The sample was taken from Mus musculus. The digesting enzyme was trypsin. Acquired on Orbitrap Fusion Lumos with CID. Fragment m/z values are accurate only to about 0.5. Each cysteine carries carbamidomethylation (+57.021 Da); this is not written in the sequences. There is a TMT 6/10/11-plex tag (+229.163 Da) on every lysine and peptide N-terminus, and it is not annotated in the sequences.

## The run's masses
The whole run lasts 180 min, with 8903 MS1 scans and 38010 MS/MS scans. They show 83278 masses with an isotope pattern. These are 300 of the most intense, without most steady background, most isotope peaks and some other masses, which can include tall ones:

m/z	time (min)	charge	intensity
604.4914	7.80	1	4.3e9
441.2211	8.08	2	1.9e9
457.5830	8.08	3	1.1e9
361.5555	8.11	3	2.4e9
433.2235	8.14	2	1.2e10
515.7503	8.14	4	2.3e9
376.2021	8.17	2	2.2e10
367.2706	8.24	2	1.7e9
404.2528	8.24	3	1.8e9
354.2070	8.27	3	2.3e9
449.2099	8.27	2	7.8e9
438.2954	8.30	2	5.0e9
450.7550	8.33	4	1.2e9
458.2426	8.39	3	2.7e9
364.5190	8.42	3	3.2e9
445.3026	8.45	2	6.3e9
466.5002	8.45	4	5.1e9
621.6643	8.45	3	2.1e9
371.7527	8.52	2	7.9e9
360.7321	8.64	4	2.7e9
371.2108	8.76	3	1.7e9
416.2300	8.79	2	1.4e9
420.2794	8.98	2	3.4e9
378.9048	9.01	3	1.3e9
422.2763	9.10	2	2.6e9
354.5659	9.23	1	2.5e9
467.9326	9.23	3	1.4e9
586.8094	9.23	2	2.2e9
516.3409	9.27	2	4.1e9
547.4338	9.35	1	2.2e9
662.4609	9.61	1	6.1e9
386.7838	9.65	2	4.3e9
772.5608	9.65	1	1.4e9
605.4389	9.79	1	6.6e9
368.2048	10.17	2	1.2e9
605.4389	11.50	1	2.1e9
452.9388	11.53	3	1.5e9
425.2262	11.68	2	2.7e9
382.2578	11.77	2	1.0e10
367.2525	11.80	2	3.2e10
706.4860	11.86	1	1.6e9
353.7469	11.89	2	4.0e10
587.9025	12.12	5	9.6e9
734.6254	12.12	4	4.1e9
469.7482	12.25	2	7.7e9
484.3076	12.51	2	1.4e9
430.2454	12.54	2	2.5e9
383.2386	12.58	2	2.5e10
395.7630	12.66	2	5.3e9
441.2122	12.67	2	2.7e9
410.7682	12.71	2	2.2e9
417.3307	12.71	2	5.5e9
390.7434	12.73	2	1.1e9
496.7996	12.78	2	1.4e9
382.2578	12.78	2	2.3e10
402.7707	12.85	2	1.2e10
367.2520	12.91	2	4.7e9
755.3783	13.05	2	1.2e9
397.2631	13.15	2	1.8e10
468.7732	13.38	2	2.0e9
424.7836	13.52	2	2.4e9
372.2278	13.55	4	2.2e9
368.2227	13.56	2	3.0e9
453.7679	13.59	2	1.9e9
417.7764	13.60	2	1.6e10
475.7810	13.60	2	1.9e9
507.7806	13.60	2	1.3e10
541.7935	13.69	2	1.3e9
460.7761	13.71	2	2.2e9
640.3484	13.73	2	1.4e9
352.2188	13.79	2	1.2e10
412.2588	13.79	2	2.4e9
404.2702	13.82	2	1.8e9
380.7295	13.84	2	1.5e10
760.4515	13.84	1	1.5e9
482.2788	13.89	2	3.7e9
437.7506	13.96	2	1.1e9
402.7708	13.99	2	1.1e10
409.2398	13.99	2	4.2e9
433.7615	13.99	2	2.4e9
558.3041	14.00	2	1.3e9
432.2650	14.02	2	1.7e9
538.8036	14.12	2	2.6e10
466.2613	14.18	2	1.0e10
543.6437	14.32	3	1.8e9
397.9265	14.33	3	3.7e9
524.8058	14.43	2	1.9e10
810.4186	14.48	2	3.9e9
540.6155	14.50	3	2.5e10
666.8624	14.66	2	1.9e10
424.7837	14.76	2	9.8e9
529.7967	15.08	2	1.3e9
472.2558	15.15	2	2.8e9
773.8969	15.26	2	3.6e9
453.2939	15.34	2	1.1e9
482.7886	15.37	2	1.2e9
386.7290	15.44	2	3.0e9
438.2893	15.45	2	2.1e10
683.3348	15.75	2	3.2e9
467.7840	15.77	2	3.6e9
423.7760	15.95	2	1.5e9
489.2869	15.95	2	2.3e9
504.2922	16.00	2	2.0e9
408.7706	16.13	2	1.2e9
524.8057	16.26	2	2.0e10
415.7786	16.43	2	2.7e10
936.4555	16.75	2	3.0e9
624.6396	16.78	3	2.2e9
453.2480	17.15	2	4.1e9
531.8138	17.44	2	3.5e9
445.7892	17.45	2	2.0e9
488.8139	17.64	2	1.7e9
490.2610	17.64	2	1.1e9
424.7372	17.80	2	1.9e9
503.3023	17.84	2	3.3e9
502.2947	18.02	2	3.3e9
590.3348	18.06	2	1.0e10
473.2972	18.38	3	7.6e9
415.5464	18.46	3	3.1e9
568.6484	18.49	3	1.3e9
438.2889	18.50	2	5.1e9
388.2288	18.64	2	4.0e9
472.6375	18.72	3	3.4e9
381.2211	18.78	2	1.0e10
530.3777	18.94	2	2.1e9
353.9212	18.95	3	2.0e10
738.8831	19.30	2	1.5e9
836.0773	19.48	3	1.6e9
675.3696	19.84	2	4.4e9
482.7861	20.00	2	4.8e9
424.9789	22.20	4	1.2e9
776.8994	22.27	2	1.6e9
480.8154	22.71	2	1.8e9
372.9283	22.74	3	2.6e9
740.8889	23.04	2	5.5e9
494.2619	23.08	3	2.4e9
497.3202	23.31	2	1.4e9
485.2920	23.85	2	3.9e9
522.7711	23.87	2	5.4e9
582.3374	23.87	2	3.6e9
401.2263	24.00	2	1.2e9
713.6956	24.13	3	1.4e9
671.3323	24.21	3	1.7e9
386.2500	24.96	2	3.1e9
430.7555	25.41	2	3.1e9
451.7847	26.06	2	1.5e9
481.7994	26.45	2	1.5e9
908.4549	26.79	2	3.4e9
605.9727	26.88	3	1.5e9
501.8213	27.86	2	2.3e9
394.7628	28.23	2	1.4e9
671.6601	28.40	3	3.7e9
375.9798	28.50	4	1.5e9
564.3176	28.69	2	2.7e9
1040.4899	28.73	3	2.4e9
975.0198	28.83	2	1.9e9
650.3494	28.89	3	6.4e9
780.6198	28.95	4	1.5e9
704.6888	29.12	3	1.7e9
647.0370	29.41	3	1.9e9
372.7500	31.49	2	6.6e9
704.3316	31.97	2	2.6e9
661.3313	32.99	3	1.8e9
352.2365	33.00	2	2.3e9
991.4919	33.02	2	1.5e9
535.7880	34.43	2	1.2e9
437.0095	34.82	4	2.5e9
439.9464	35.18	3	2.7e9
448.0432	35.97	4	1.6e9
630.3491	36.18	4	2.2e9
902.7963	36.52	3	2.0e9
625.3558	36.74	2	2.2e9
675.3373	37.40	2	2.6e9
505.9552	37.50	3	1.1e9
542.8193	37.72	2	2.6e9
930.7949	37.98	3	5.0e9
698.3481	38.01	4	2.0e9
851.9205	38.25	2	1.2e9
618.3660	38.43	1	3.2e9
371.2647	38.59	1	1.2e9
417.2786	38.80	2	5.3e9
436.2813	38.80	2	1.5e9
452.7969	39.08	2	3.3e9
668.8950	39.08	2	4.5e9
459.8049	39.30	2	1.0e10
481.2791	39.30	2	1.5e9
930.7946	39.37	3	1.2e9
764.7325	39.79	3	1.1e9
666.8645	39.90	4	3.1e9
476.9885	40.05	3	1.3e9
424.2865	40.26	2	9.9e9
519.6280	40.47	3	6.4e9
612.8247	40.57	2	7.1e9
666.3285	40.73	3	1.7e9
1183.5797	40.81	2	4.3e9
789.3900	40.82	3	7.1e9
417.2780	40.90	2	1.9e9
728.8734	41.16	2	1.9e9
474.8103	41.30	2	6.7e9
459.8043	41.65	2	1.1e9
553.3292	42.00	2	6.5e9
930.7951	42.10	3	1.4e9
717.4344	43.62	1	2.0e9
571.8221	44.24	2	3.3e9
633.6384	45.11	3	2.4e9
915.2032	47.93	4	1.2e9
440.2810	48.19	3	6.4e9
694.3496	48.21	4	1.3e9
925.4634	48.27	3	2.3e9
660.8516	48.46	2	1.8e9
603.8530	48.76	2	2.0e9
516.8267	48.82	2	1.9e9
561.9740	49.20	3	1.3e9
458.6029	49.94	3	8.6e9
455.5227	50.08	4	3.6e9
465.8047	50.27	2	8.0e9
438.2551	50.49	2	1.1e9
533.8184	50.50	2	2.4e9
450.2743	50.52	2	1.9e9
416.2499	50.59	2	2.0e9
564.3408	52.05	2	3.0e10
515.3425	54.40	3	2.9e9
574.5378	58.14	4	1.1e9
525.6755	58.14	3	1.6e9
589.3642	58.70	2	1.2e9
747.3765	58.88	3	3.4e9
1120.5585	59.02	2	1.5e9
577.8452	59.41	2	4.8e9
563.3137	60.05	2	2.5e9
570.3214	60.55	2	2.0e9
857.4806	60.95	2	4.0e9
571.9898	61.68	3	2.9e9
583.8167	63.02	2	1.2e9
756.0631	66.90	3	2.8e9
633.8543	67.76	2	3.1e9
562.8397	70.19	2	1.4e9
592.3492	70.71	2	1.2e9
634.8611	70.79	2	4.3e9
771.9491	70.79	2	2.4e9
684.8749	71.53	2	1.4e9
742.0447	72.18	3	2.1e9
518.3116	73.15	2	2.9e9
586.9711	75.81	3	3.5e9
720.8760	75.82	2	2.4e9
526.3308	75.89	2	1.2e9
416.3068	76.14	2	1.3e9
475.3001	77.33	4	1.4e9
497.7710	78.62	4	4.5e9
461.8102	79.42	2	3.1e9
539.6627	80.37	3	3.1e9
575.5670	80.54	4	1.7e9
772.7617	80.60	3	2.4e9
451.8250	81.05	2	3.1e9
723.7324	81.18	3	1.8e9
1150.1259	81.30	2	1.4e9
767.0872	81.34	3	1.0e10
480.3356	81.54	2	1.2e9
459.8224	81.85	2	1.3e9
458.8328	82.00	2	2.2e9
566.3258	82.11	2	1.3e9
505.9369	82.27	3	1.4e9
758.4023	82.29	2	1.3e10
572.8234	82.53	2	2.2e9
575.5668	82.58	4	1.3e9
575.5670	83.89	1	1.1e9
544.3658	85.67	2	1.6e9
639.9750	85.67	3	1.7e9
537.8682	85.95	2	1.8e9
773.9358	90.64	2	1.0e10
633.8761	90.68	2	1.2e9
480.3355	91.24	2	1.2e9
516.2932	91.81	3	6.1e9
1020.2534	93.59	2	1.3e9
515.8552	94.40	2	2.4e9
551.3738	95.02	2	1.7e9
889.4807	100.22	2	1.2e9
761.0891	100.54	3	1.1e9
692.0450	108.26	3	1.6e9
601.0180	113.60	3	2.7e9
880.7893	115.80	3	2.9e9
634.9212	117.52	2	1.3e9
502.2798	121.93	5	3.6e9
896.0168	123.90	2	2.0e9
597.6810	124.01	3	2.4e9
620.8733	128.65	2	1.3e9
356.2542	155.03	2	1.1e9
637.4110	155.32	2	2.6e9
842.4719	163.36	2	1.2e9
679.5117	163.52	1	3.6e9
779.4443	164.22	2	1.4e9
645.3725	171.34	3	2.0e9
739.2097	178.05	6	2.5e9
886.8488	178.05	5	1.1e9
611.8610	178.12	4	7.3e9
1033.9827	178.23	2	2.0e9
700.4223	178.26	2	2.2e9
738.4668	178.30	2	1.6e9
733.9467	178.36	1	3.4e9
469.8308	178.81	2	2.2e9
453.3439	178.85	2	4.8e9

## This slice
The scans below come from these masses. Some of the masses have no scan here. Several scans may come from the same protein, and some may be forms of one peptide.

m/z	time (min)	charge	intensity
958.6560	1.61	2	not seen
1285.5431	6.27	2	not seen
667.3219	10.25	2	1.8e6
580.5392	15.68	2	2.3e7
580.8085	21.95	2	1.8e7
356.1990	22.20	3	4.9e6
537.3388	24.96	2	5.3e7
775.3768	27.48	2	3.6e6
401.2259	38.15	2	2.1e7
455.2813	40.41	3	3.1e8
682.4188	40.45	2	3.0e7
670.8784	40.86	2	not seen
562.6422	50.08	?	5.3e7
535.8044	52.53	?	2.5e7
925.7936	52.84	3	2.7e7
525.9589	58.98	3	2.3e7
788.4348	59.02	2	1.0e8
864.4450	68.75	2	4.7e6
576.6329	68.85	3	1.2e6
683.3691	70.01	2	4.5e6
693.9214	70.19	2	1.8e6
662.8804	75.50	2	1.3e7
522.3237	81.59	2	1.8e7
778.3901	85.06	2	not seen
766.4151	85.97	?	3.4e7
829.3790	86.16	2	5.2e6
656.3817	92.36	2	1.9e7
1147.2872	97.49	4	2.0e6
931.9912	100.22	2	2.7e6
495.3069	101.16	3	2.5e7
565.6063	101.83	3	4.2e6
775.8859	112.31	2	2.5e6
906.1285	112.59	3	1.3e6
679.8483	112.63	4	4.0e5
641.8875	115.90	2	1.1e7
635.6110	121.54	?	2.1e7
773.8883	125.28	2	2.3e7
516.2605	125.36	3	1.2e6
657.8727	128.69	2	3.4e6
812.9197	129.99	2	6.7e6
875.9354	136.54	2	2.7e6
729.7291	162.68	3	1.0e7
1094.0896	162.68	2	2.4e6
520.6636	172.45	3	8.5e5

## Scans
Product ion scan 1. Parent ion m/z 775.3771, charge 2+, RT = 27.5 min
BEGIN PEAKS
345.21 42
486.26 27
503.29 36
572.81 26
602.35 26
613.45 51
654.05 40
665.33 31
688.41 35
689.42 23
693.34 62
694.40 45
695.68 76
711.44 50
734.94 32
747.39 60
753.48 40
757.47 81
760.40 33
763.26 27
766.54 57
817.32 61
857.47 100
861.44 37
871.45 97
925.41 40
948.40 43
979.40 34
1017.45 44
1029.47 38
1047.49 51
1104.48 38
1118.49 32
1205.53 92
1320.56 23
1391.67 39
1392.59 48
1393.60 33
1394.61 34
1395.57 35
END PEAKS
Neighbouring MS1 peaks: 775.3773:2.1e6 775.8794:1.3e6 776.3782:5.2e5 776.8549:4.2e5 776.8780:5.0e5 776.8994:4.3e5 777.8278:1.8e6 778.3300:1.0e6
Fragment annotation: {"503.29": "y5", "602.35": "y6", "760.40": "y8", "857.47": "y9", "1017.45": "y10", "1118.49": "y11", "1205.53": "y12", "345.21": "b1", "693.34": "b4", "861.44": "b6", "948.40": "b7", "1047.49": "b8", "1104.48": "b9", "486.26": "y5-NH3", "1029.47": "b8-H2O", "665.33": "a4", "766.54": "p-H2O²⁺"}
Candidate peptides: {"DSTCPASVGPSSR": 0.99}

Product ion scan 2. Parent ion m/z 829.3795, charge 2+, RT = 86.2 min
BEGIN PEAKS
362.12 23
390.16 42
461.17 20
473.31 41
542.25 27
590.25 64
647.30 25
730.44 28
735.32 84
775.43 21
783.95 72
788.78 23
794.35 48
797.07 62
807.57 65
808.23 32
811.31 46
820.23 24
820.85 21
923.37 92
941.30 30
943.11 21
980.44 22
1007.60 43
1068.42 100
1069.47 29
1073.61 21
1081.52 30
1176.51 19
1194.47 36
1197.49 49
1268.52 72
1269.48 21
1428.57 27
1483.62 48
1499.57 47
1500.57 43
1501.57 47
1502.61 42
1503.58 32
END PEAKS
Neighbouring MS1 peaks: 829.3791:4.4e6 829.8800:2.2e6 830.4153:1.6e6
Fragment annotation: {"735.32": "y6", "1068.42": "y9", "1197.49": "y10", "1268.52": "y11", "390.16": "b1", "461.17": "b2", "590.25": "b3", "647.30": "b4", "794.35": "b5", "923.37": "b6", "980.44": "b7", "1081.52": "b8", "1194.47": "b9", "1483.62": "b11", "1176.51": "b9-H2O", "362.12": "a1", "820.23": "p-H2O²⁺", "1069.47": "y9 M+1", "1269.48": "y11 M+1"}
Candidate peptides: {"CAEGFEGTLCER": 0.99}

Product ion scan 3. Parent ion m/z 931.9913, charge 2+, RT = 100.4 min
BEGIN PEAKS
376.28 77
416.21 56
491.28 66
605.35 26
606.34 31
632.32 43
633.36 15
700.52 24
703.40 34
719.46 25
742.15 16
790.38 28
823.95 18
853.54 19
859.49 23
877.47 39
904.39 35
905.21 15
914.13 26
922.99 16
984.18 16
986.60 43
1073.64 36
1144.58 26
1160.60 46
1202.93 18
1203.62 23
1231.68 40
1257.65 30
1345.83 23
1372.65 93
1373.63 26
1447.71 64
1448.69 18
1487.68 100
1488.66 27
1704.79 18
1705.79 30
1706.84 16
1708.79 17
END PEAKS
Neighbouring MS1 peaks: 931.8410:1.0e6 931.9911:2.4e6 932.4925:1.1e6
Fragment annotation: {"376.28": "y1", "491.28": "y2", "606.34": "y3", "719.46": "y4", "986.60": "y7", "1073.64": "y8", "1160.60": "y9", "1231.68": "y10", "1447.71": "y12", "416.21": "b2", "632.32": "b4", "703.40": "b5", "790.38": "b6", "877.47": "b7", "1144.58": "b10", "1257.65": "b11", "1372.65": "b12", "1487.68": "b13", "859.49": "b7-H2O", "922.99": "p-H2O²⁺", "633.36": "b4 M+1", "1373.63": "b12 M+1", "1448.69": "y12 M+1", "1488.66": "b13 M+1"}
Candidate peptides: {"ADSEASSGPLLDDK": 0.99}

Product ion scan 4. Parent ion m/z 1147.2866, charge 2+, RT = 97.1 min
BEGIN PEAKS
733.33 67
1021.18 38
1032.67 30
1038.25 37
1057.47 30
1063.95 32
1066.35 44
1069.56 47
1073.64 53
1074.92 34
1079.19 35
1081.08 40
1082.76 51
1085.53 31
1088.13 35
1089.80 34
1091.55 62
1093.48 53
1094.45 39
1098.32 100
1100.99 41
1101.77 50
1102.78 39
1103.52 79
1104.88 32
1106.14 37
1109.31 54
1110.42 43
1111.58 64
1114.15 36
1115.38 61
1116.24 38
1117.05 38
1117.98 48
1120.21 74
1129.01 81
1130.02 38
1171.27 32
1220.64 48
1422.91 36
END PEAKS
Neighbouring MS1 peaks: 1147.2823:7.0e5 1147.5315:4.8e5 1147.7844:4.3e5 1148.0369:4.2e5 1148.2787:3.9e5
Fragment annotation: none
Candidate peptides: none found

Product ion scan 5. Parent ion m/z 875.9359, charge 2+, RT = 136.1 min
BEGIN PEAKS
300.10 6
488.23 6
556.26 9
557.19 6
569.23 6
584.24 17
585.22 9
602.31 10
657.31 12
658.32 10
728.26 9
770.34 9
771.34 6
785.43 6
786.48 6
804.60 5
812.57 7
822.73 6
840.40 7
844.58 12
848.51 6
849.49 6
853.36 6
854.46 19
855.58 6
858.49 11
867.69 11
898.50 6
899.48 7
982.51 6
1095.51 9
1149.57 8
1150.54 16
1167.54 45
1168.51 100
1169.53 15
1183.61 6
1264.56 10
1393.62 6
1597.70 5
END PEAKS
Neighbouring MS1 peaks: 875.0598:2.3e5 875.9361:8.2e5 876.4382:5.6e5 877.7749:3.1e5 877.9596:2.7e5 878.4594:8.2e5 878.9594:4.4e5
Fragment annotation: {"569.23": "y4", "1149.57": "y10", "488.23": "b2", "602.31": "b3", "770.34": "b5", "982.51": "b7", "584.24": "b3-H2O", "771.34": "b5 M+1"}
Candidate peptides: {"EENPAVLAESCFR": 0.90}

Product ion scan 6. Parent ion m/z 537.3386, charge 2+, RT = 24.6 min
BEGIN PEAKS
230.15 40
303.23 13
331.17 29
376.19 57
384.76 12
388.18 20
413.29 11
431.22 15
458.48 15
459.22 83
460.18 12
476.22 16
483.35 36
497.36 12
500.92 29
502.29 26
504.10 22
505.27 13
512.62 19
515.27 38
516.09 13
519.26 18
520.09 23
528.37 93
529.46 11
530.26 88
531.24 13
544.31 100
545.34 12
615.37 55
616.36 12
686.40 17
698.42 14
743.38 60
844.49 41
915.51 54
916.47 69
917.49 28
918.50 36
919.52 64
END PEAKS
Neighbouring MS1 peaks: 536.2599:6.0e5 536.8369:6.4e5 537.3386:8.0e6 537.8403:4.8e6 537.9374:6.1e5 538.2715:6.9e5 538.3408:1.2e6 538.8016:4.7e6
Fragment annotation: {"376.19": "y1", "544.31": "y3", "615.37": "y4", "686.40": "y5", "743.38": "y6", "331.17": "b1", "388.18": "b2", "459.22": "b3", "530.26": "b4", "698.42": "b6", "303.23": "a1", "431.22": "a3", "502.29": "a4", "528.37": "p-H2O²⁺", "460.18": "b3 M+1", "531.24": "b4 M+1", "545.34": "y3 M+1", "616.36": "y4 M+1"}
Candidate peptides: {"TGAAPAK": 0.98}

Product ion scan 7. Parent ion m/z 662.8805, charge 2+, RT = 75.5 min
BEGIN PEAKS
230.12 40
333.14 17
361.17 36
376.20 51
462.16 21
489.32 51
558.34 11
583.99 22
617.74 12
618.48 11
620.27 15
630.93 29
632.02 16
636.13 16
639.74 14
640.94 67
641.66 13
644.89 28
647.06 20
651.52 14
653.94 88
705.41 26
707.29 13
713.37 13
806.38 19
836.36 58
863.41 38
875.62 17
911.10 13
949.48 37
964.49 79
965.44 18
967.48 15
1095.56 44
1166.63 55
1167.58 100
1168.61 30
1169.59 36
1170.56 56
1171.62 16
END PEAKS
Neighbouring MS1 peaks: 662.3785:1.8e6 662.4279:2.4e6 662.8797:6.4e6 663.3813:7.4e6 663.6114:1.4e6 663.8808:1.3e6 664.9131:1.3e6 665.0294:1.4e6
Fragment annotation: {"376.20": "y1", "489.32": "y2", "618.48": "y3", "705.41": "y4", "806.38": "y5", "863.41": "y6", "964.49": "y7", "361.17": "b1", "462.16": "b2", "620.27": "b4", "707.29": "b5", "836.36": "b6", "949.48": "b7", "333.14": "a1", "653.94": "p-H2O²⁺", "965.44": "y7 M+1"}
Candidate peptides: {"MTGTSELK": 0.99}

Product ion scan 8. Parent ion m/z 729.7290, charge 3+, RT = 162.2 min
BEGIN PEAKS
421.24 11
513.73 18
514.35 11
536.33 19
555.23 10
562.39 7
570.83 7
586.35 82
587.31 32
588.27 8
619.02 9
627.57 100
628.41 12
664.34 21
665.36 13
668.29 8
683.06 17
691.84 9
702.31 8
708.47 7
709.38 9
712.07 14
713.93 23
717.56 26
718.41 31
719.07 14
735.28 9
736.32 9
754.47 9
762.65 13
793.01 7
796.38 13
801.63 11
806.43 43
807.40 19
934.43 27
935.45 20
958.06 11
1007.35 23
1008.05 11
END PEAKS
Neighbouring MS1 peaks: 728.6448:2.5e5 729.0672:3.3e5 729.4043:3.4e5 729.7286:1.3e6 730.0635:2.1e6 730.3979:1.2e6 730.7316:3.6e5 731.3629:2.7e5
Fragment annotation: {"421.24": "y3", "536.33": "y4", "664.34": "y5", "735.28": "y6", "806.43": "y7", "934.43": "y8", "717.56": "y13²⁺", "801.63": "y15²⁺", "586.35": "b4", "754.47": "b6", "513.73": "b9²⁺", "570.83": "b10²⁺", "627.57": "b11²⁺", "691.84": "b12²⁺", "762.65": "b14²⁺", "1007.35": "b18²⁺", "708.47": "y13-H2O²⁺", "587.31": "b4 M+1", "807.40": "y7 M+1", "935.45": "y8 M+1"}
Candidate peptides: {"GSLVPASNANLQAAQDFVR": 0.99}

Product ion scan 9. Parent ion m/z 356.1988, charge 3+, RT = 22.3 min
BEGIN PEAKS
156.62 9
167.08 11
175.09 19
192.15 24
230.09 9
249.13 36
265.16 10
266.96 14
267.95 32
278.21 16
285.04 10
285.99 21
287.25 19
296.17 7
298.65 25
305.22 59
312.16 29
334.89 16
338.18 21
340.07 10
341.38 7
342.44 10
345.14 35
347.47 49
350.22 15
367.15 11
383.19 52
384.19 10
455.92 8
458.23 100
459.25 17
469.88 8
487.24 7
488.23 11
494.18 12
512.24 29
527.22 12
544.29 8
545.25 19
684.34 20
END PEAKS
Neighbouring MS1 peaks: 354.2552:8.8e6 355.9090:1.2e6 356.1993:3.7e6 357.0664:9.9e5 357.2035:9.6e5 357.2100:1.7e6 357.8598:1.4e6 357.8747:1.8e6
Fragment annotation: {"175.09": "y1", "312.16": "y2", "156.62": "y2²⁺", "383.19": "y3", "192.15": "y3²⁺", "512.24": "y4", "305.22": "y5²⁺", "345.14": "b1", "458.23": "b2", "684.34": "b4", "296.17": "y5-H2O²⁺", "527.22": "a3", "350.22": "p-H2O³⁺", "384.19": "y3 M+1", "459.25": "b2 M+1"}
Candidate peptides: {"DLPEAHR": 0.99}

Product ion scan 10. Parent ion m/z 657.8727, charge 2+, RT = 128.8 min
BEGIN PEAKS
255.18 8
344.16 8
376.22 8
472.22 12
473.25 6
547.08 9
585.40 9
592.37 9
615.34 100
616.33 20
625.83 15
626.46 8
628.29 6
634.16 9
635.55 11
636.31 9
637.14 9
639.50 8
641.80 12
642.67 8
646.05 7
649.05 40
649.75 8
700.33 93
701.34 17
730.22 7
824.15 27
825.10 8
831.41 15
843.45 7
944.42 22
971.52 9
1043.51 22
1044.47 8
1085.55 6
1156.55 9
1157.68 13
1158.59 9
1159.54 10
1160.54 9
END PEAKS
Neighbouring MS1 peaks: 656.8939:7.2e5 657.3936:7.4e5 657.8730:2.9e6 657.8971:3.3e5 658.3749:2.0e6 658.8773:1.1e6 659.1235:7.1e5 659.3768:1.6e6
Fragment annotation: {"615.34": "y5", "730.22": "y6", "843.45": "y7", "971.52": "y8", "344.16": "b1", "472.22": "b2", "585.40": "b3", "700.33": "b4", "831.41": "b5", "944.42": "b6", "1043.51": "b7", "255.18": "y2-NH3", "649.05": "p-H2O²⁺", "616.33": "y5 M+1", "701.34": "b4 M+1", "1044.47": "b7 M+1"}
Candidate peptides: {"NQIDMLVPR": 0.99}

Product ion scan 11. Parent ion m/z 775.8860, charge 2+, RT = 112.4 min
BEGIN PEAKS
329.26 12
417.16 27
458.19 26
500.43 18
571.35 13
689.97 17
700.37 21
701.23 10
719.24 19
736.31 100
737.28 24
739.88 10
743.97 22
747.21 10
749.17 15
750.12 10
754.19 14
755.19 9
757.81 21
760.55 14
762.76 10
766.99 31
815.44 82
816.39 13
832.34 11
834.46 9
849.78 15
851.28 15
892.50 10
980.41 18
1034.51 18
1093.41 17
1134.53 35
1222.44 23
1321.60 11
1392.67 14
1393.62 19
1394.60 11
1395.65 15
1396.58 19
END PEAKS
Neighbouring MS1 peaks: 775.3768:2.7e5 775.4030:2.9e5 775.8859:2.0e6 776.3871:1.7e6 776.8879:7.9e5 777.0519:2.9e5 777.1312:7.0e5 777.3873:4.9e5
Fragment annotation: {"417.16": "y4", "736.31": "y6", "851.28": "y7", "980.41": "y8", "1093.41": "y9", "1222.44": "y10", "329.26": "b1", "458.19": "b2", "571.35": "b3", "700.37": "b4", "815.44": "b5", "1134.53": "b7", "719.24": "y6-NH3", "766.99": "p-H2O²⁺", "701.23": "b4 M+1", "737.28": "y6 M+1", "816.39": "b5 M+1"}
Candidate peptides: {"VELEDW(kyn)EGNAR": 0.90}

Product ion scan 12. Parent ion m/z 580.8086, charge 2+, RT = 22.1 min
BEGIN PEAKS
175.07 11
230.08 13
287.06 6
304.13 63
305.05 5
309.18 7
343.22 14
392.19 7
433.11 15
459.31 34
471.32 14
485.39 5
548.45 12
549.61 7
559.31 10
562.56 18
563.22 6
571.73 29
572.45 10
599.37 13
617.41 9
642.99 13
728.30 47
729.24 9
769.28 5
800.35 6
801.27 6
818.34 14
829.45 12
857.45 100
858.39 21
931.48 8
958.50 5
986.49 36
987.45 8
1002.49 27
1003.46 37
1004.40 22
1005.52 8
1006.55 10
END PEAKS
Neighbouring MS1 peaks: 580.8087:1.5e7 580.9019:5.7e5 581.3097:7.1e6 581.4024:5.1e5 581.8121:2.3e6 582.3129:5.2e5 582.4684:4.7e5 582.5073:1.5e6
Fragment annotation: {"175.07": "y1", "304.13": "y2", "433.11": "y3", "818.34": "y6", "343.22": "b1", "471.32": "b2", "599.37": "b3", "728.30": "b4", "857.45": "b5", "986.49": "b6", "287.06": "y2-NH3", "800.35": "y6-H2O", "801.27": "y6-NH3", "829.45": "a5", "958.50": "a6", "571.73": "p-H2O²⁺", "729.24": "b4 M+1", "858.39": "b5 M+1", "987.45": "b6 M+1"}
Candidate peptides: {"LQQEEER": 0.99}

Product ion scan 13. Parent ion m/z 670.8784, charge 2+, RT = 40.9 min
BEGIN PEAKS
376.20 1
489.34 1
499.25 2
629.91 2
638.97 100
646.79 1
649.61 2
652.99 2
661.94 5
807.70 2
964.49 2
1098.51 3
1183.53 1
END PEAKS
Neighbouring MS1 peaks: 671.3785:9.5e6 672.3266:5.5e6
Fragment annotation: {"376.20": "y1", "489.34": "y2", "661.94": "p-H2O²⁺"}
Candidate peptides: {"M(ox)TGTSELK": 0.90}

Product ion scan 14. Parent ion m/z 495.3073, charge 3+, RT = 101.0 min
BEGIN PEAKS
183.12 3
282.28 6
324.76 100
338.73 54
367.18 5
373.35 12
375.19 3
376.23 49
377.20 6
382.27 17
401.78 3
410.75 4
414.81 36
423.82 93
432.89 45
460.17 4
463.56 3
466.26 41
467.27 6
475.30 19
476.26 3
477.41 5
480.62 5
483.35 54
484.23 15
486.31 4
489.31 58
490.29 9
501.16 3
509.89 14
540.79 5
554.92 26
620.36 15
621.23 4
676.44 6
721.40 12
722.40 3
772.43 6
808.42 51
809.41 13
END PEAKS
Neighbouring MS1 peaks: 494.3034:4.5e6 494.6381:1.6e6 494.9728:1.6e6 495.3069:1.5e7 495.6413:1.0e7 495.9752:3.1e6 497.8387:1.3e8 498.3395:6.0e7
Fragment annotation: {"376.23": "y1", "489.31": "y2", "620.36": "y3", "721.40": "y4", "808.42": "y5", "509.89": "y7²⁺", "466.26": "b2", "282.28": "b3²⁺", "676.44": "b4", "338.73": "b4²⁺", "382.27": "b5²⁺", "432.89": "b6²⁺", "554.92": "b8²⁺", "373.35": "b5-H2O²⁺", "423.82": "b6-H2O²⁺", "377.20": "y1 M+1", "467.27": "b2 M+1", "490.29": "y2 M+1", "621.23": "y3 M+1", "722.40": "y4 M+1", "809.41": "y5 M+1"}
Candidate peptides: {"VHPISTMIK": 0.99}

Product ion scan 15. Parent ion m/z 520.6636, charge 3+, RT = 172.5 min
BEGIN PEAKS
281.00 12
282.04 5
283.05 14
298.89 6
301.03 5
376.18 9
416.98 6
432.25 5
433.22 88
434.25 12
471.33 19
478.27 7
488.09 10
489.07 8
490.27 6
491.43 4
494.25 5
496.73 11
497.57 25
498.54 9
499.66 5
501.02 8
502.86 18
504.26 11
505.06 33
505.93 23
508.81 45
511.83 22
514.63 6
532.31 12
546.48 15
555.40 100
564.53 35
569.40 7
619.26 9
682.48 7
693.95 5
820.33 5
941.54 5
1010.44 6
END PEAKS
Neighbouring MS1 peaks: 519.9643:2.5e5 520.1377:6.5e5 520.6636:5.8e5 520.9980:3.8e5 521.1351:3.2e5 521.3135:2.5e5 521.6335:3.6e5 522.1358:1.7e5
Fragment annotation: {"376.18": "y1", "433.22": "y2", "532.31": "y3", "619.26": "y4", "496.73": "y8²⁺", "569.40": "b3", "682.48": "b4", "941.54": "b7", "471.33": "b7²⁺", "564.53": "b9²⁺", "555.40": "b9-H2O²⁺", "434.25": "y2 M+1"}
Candidate peptides: {"LLIIGN(deam)SSVGK": 0.30, "LLLIGN(deam)SSVGK": 0.30, "ILIIGN(deam)SSVGK": 0.30}

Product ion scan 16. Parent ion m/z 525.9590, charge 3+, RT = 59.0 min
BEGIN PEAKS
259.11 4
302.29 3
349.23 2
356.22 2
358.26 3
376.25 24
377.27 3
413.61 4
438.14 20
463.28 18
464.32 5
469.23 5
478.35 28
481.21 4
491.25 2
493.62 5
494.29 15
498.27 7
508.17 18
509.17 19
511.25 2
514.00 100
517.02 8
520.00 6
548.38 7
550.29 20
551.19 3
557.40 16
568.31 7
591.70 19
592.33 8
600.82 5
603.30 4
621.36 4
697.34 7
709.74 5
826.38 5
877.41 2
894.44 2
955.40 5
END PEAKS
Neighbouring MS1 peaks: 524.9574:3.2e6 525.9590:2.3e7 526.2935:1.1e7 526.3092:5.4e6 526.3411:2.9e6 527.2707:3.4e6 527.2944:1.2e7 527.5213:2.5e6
Fragment annotation: {"376.25": "y1", "463.28": "y2", "550.29": "y3", "621.36": "y4", "568.31": "b3", "697.34": "b4", "826.38": "b5", "955.40": "b6", "478.35": "b6²⁺", "514.00": "b7²⁺", "557.40": "b8²⁺", "603.30": "y4-H2O", "438.14": "b2-NH3", "469.23": "b6-H2O²⁺", "591.70": "b9-H2O²⁺", "377.27": "y1 M+1", "464.32": "y2 M+1"}
Candidate peptides: {"QPIEEEASSK": 0.99}

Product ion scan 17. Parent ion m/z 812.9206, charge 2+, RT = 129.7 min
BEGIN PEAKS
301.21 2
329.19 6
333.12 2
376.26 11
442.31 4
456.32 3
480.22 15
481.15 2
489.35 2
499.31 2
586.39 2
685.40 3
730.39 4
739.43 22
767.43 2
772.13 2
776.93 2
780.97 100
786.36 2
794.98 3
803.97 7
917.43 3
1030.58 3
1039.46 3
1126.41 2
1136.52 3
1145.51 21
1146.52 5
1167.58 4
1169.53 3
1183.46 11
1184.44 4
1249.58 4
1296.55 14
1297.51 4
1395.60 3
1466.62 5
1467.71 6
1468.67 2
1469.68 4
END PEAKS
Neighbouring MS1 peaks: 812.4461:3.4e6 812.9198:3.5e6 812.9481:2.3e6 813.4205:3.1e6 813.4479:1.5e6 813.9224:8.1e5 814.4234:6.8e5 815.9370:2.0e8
Fragment annotation: {"480.22": "y4", "1039.46": "y9", "1126.41": "y10", "1183.46": "y11", "1296.55": "y12", "329.19": "b1", "442.31": "b2", "499.31": "b3", "586.39": "b4", "917.43": "b7", "1030.58": "b8", "1145.51": "b9", "730.39": "b12²⁺", "376.26": "y3-NH3", "786.36": "b6-NH3", "301.21": "a1", "803.97": "p-H2O²⁺", "481.15": "y4 M+1", "1146.52": "b9 M+1", "1184.44": "y11 M+1", "1297.51": "y12 M+1"}
Candidate peptides: {"VIGSGCNLDSARF": 0.99}

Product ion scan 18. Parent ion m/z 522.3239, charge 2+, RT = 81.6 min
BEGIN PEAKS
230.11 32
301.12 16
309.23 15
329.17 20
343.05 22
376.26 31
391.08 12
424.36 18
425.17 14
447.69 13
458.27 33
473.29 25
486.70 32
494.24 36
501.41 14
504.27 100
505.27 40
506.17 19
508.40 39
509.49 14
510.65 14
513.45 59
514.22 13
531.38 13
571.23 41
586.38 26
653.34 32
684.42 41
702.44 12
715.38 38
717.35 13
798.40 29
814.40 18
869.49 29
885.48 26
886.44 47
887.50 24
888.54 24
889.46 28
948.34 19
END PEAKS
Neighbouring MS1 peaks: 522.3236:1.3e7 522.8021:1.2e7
Fragment annotation: {"473.29": "y4", "586.38": "y5", "715.38": "y6", "329.17": "b1", "458.27": "b2", "571.23": "b3", "684.42": "b4", "798.40": "b5", "869.49": "b6", "343.05": "y3-NH3", "301.12": "a1", "513.45": "p-H2O²⁺"}
Candidate peptides: {"VEIINAR": 0.99}

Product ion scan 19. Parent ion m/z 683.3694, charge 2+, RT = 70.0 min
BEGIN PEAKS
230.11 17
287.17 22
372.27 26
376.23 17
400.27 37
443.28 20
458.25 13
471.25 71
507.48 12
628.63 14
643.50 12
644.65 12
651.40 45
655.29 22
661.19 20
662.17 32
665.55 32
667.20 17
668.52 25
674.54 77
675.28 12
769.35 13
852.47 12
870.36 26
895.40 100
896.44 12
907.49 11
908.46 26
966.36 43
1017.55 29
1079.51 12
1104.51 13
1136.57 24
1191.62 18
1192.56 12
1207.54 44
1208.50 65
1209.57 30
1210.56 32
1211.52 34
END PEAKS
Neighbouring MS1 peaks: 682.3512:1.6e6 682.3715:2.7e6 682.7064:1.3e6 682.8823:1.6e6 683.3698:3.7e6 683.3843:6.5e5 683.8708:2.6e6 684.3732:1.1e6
Fragment annotation: {"895.40": "y8", "966.36": "y9", "1079.51": "y10", "287.17": "b1", "400.27": "b2", "471.25": "b3", "769.35": "b6", "870.36": "b7", "1017.55": "b8", "1104.51": "b9", "1191.62": "b10", "667.20": "y6-NH3", "852.47": "b7-H2O", "372.27": "a2", "443.28": "a3", "674.54": "p-H2O²⁺", "896.44": "y8 M+1", "1192.56": "b10 M+1"}
Candidate peptides: {"GLAPNSTFSSR": 0.99}

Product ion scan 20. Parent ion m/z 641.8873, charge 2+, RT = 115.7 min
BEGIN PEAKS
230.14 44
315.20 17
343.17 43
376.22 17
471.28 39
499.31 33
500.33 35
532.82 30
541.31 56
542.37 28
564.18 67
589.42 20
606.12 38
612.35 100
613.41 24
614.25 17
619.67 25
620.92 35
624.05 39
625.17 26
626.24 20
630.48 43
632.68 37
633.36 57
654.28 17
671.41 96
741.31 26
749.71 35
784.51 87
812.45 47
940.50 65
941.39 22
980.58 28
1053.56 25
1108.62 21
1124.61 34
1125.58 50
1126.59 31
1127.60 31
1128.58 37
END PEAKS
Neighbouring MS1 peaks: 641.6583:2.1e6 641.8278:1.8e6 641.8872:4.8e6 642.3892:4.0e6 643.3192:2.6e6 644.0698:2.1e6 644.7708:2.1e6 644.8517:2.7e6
Fragment annotation: {"499.31": "y5", "612.35": "y6", "741.31": "y7", "812.45": "y8", "940.50": "y9", "343.17": "b1", "471.28": "b2", "542.37": "b3", "671.41": "b4", "784.51": "b5", "980.58": "b7", "1108.62": "b9", "654.28": "b4-NH3", "315.20": "a1", "632.68": "p-H2O²⁺", "613.41": "y6 M+1", "941.39": "y9 M+1"}
Candidate peptides: {"LQAELPVGAR": 0.99}

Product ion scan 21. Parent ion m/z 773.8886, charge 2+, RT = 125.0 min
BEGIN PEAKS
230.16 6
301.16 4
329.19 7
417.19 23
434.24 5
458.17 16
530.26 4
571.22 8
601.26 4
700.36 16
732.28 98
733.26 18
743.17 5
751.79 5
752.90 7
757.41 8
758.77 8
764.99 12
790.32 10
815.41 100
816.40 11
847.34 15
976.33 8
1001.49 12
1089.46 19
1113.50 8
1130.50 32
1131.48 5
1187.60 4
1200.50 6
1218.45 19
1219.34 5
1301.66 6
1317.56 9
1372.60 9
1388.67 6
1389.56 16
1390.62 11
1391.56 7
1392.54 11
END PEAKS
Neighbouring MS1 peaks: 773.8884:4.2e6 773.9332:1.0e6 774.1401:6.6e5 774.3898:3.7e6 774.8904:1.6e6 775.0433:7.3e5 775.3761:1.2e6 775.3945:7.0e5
Against scan 11, this peptide measures about 3.99 Da lighter. Shared peaks include that scan's b1, b2, b3, b4, b5 and y4. Shifted by that mass: scan 11's b7 to 1130.50, y6 to 732.28, y7 to 847.34, y8 to 976.33, y9 to 1089.46.
Fragment annotation: {"417.19": "y4", "732.28": "y6", "847.34": "y7", "976.33": "y8", "1089.46": "y9", "1218.45": "y10", "329.19": "b1", "458.17": "b2", "571.22": "b3", "700.36": "b4", "815.41": "b5", "1001.49": "b6", "1130.50": "b7", "1187.60": "b8", "1301.66": "b9", "1372.60": "b10", "1200.50": "y10-H2O", "1113.50": "b7-NH3", "301.16": "a1", "764.99": "p-H2O²⁺", "733.26": "y6 M+1", "816.40": "b5 M+1", "1131.48": "b7 M+1", "1219.34": "y10 M+1"}
Candidate peptides: {"VELEDWEGNAR": 0.99}

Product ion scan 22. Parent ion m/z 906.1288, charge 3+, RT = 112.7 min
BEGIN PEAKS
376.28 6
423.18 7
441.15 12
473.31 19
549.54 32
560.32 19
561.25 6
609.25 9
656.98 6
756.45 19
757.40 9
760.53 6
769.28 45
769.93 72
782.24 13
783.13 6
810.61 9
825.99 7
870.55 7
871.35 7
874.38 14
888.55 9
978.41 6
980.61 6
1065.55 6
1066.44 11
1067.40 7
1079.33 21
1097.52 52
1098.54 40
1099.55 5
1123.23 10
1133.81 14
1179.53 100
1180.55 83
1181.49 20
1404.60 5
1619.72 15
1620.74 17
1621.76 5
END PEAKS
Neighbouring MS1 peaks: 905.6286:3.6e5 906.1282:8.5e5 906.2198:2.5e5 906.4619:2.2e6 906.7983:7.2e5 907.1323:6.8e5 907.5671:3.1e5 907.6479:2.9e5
Fragment annotation: {"376.28": "y1", "473.31": "y2", "560.32": "y3", "756.45": "y5", "1097.52": "y8", "549.54": "y8²⁺", "656.98": "y10²⁺", "769.28": "y12²⁺", "825.99": "y13²⁺", "609.25": "b3", "441.15": "b6²⁺", "1066.44": "b8", "1179.53": "b9", "1404.60": "b11", "1619.72": "b13", "810.61": "b13²⁺", "1079.33": "b18²⁺", "760.53": "y12-H2O²⁺", "561.25": "y3 M+1", "757.40": "y5 M+1", "1067.40": "b8 M+1", "1098.54": "y8 M+1", "1180.55": "b9 M+1", "1620.74": "b13 M+1"}
Candidate peptides: {"SYEPSSGEIPQSQPEDPVSPK": 0.99}

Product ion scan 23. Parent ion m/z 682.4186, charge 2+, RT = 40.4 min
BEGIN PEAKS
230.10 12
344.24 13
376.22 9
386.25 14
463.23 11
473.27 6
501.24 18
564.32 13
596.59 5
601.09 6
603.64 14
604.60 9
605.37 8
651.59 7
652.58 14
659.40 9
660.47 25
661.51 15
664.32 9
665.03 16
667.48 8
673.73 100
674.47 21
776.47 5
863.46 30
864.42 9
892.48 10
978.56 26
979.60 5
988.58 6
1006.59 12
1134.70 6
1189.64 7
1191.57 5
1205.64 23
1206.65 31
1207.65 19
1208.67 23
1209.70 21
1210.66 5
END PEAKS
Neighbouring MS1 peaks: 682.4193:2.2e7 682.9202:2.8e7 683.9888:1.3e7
Fragment annotation: {"376.22": "y1", "463.23": "y2", "564.32": "y3", "776.47": "y5", "863.46": "y6", "978.56": "y7", "386.25": "b1", "501.24": "b2", "344.24": "b4²⁺", "988.58": "b7", "473.27": "a2", "659.40": "y4-H2O or a4", "673.73": "p-H2O²⁺", "864.42": "y6 M+1", "979.60": "y7 M+1"}
Candidate peptides: {"RDSVLTSK": 0.99}

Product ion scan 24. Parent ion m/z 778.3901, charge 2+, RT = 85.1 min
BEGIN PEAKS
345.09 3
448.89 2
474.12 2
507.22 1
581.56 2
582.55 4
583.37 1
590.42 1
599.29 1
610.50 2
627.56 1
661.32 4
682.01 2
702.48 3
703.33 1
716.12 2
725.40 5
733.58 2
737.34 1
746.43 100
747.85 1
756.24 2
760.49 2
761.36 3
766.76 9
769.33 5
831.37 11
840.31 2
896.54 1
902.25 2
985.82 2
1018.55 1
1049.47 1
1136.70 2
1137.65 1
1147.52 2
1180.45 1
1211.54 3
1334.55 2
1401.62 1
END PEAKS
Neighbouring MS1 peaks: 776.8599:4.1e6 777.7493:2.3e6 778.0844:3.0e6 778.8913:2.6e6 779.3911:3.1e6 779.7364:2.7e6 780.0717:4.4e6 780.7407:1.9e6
Fragment annotation: {"725.40": "y4", "840.31": "y5", "1211.54": "y8", "345.09": "b1", "831.37": "b5", "769.33": "p-H2O²⁺"}
Candidate peptides: {"N(deam)EELDAM(ox)MK": 0.90}

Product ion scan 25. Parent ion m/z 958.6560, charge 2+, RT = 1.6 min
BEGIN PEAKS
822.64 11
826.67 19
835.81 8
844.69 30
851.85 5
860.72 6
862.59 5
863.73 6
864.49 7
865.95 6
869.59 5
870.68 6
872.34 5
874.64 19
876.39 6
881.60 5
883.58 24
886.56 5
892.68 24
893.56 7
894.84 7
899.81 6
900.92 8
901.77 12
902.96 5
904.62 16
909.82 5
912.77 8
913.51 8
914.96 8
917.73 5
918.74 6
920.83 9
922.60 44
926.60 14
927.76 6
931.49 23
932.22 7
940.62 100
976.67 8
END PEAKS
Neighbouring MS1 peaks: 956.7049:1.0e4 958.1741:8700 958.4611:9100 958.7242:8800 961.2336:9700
Fragment annotation: none
Candidate peptides: unknown

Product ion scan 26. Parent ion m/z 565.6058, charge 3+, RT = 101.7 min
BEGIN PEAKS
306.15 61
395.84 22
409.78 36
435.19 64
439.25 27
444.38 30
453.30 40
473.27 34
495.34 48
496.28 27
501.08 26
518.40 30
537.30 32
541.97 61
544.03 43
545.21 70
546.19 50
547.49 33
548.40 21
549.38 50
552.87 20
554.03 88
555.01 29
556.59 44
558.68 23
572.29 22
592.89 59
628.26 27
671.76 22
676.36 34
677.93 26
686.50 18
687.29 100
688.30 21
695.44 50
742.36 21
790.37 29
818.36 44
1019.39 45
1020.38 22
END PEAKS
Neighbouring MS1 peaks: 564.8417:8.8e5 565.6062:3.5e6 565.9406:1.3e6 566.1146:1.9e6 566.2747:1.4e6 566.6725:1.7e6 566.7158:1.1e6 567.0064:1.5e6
Fragment annotation: {"306.15": "y2", "435.19": "y3", "676.36": "y5", "790.37": "y6", "395.84": "y6²⁺", "439.25": "y7²⁺", "473.27": "b2", "572.29": "b3", "687.29": "b4", "818.36": "b5", "453.30": "b6²⁺", "1019.39": "b7", "695.44": "b10²⁺", "444.38": "b6-H2O²⁺", "686.50": "b10-H2O²⁺", "688.30": "b4 M+1", "1020.38": "b7 M+1"}
Candidate peptides: {"NEVDMSNIQEMR": 0.99}

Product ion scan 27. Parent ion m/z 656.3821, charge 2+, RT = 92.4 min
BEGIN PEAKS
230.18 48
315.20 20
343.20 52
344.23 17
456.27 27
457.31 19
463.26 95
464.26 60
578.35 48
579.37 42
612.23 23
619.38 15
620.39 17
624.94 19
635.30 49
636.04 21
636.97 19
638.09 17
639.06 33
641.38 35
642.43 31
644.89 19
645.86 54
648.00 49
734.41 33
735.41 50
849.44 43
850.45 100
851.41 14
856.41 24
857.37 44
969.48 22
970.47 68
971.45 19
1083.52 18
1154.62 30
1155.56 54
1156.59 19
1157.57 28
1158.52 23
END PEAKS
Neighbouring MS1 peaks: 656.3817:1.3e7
Fragment annotation: {"463.26": "y2", "578.35": "y3", "856.41": "y5", "969.48": "y6", "343.20": "b1", "456.27": "b2", "619.38": "b3", "734.41": "b4", "849.44": "b5", "315.20": "a1"}
Candidate peptides: {"IIYDDSK": 0.70}

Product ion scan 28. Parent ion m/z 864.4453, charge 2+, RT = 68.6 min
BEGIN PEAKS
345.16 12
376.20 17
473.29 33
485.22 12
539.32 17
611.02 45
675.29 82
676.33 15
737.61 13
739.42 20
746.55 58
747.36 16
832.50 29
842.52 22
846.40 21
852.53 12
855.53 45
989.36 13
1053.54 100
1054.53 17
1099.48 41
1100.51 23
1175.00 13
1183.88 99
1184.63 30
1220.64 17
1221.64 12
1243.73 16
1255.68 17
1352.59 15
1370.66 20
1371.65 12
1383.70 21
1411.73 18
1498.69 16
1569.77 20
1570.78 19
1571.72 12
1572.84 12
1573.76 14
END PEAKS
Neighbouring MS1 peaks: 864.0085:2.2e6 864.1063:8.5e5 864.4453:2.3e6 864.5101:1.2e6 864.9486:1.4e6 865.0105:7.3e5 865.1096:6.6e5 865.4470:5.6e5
Fragment annotation: {"376.20": "y1", "539.32": "y2", "739.42": "y4", "1053.54": "y7", "1383.70": "y11", "345.16": "b1", "675.29": "b5", "989.36": "b8", "1352.59": "b11", "485.22": "b3-H2O", "855.53": "p-H2O²⁺", "676.33": "b5 M+1", "1054.53": "y7 M+1"}
Candidate peptides: {"DTGGDGQESLYK": 0.90}

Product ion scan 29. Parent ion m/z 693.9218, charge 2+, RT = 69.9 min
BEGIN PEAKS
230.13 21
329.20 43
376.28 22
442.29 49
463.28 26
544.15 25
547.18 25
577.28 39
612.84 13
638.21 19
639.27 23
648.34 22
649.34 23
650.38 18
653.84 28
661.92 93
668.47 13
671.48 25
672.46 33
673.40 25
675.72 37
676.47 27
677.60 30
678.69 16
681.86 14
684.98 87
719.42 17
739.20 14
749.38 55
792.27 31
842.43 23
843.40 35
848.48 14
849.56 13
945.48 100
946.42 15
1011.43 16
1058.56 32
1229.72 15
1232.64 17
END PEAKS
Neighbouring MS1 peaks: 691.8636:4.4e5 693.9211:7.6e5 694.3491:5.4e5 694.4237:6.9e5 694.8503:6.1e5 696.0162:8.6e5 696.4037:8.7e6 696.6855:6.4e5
Fragment annotation: {"376.28": "y1", "719.42": "y4", "848.48": "y5", "945.48": "y6", "1058.56": "y7", "329.20": "b1", "442.29": "b2", "668.47": "b4", "1011.43": "b7", "684.98": "p-H2O²⁺", "946.42": "y6 M+1"}
Candidate peptides: {"VLPESQQK": 0.98}

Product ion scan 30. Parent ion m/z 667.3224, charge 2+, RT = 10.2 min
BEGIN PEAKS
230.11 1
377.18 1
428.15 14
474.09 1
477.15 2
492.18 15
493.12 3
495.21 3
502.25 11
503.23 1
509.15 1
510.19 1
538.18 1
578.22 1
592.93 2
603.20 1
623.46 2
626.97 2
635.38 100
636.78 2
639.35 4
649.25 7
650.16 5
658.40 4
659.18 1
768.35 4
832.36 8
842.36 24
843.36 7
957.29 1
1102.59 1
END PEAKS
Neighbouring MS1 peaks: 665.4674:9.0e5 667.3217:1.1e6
Fragment annotation: {"502.25": "y4", "842.36": "y7", "377.18": "b1", "492.18": "b2", "832.36": "b5", "658.40": "p-H2O²⁺", "493.12": "b2 M+1", "503.23": "y4 M+1", "843.36": "y7 M+1"}
Candidate peptides: {"M(ox)DPQDQAQR": 0.90}

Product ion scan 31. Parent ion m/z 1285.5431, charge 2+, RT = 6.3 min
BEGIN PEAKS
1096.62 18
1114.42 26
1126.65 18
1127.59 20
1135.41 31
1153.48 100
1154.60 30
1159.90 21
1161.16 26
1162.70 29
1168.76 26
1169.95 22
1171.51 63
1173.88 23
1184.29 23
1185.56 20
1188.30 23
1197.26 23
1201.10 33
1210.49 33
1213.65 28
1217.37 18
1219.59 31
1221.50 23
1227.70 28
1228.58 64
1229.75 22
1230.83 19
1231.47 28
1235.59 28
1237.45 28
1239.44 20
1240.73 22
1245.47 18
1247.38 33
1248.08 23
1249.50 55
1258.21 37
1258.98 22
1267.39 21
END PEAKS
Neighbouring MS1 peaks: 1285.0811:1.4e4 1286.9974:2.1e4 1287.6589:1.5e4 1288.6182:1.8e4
Fragment annotation: none
Candidate peptides: unidentified

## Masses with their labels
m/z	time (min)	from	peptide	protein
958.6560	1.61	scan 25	no label	-
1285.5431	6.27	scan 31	no label	-
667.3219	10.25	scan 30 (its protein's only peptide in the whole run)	M(ox)DPQDQAQR	Elmo1 (rests on one peptide)
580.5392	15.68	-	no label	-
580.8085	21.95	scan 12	LQQEEER	Map4
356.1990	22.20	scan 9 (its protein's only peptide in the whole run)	DLPEAHR	Aars2 (rests on one peptide)
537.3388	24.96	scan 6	TGAAPAK	Dlst
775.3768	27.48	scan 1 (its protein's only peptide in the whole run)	DSTCPASVGPSSR	Btbd8 (rests on one peptide)
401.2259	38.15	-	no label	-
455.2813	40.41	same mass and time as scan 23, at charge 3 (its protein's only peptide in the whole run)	RDSVLTSK	Dnajc8 (rests on one peptide)
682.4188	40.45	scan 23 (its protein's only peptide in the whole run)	RDSVLTSK	Dnajc8 (rests on one peptide)
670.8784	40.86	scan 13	M(ox)TGTSELK	Map4
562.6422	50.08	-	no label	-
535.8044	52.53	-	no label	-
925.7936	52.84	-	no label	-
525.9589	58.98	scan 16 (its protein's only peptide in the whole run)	QPIEEEASSK	Sf3a1 (rests on one peptide)
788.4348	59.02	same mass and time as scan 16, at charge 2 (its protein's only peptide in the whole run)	QPIEEEASSK	Sf3a1 (rests on one peptide)
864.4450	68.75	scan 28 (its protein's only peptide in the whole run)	DTGGDGQESLYK	Rabgap1l (rests on one peptide)
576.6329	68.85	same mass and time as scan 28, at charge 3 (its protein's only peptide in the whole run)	DTGGDGQESLYK	Rabgap1l (rests on one peptide)
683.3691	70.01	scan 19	GLAPNSTFSSR	Ank3
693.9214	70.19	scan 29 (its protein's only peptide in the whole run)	VLPESQQK	Entpd4 (rests on one peptide)
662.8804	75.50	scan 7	MTGTSELK	Map4
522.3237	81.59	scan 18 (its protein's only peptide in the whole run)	VEIINAR	Ggt5 (rests on one peptide)
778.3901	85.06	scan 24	N(deam)EELDAM(ox)MK	Myl11
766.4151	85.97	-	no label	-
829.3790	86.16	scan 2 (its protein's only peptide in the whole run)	CAEGFEGTLCER	Notch3 (rests on one peptide)
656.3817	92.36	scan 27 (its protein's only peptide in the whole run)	IIYDDSK (uncertain)	Gucy1b1, if the peptide is right (rests on one peptide)
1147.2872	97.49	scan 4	no label	-
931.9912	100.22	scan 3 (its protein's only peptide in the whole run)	ADSEASSGPLLDDK	Srgap3 (rests on one peptide)
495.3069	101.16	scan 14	VHPISTMIK	Ldha
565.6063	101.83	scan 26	NEVDMSNIQEMR	Dlst
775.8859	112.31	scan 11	VELEDW(kyn)EGNAR	Angptl7
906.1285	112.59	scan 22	SYEPSSGEIPQSQPEDPVSPK	Ank3
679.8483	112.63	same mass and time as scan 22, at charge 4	SYEPSSGEIPQSQPEDPVSPK	Ank3
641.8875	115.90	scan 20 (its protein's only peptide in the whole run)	LQAELPVGAR	Antkmt (rests on one peptide)
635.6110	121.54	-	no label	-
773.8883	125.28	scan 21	VELEDWEGNAR	Angptl7
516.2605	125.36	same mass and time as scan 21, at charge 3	VELEDWEGNAR	Angptl7
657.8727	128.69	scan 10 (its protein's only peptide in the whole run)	NQIDMLVPR	Mfn2 (rests on one peptide)
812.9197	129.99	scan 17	VIGSGCNLDSARF	Ldha (or a close relative)
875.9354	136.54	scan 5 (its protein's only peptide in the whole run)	EENPAVLAESCFR	Efr3a (rests on one peptide)
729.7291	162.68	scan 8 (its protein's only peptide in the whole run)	GSLVPASNANLQAAQDFVR	Itih1 (rests on one peptide)
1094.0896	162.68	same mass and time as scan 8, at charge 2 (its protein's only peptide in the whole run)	GSLVPASNANLQAAQDFVR	Itih1 (rests on one peptide)
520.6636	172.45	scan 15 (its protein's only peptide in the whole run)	LLIIGN(deam)SSVGK (I or L uncertain)	Rab3d (or a close relative) (rests on one peptide)

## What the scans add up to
- Scans 6 and 26: 2 peptides of Dihydrolipoyllysine-residue succinyltransferase component of 2-oxoglutarate dehydrogenase complex, mitochondrial (Dlst, Q9D2G2). These scans cover residues 147-153 and 253-264 of its 454 residues.
- Scans 7, 12 and 13: 2 peptides of Microtubule-associated protein (Map4, A0A0G2JFH2). These scans cover residues 242-248 and 1041-1048 of its 1441 residues.
- Scans 14 and 17: 2 peptides of L-lactate dehydrogenase A chain (Ldha, P06151). These scans cover residues 158-170 and 270-278 of its 332 residues. 1 of the peptides could also come from a close relative.
- Scans 19 and 22: 2 peptides of 480-kDa ankyrinG (Ank3, W6PPR4). These scans cover residues 1612-1622 and 2165-2185 of its 4332 residues.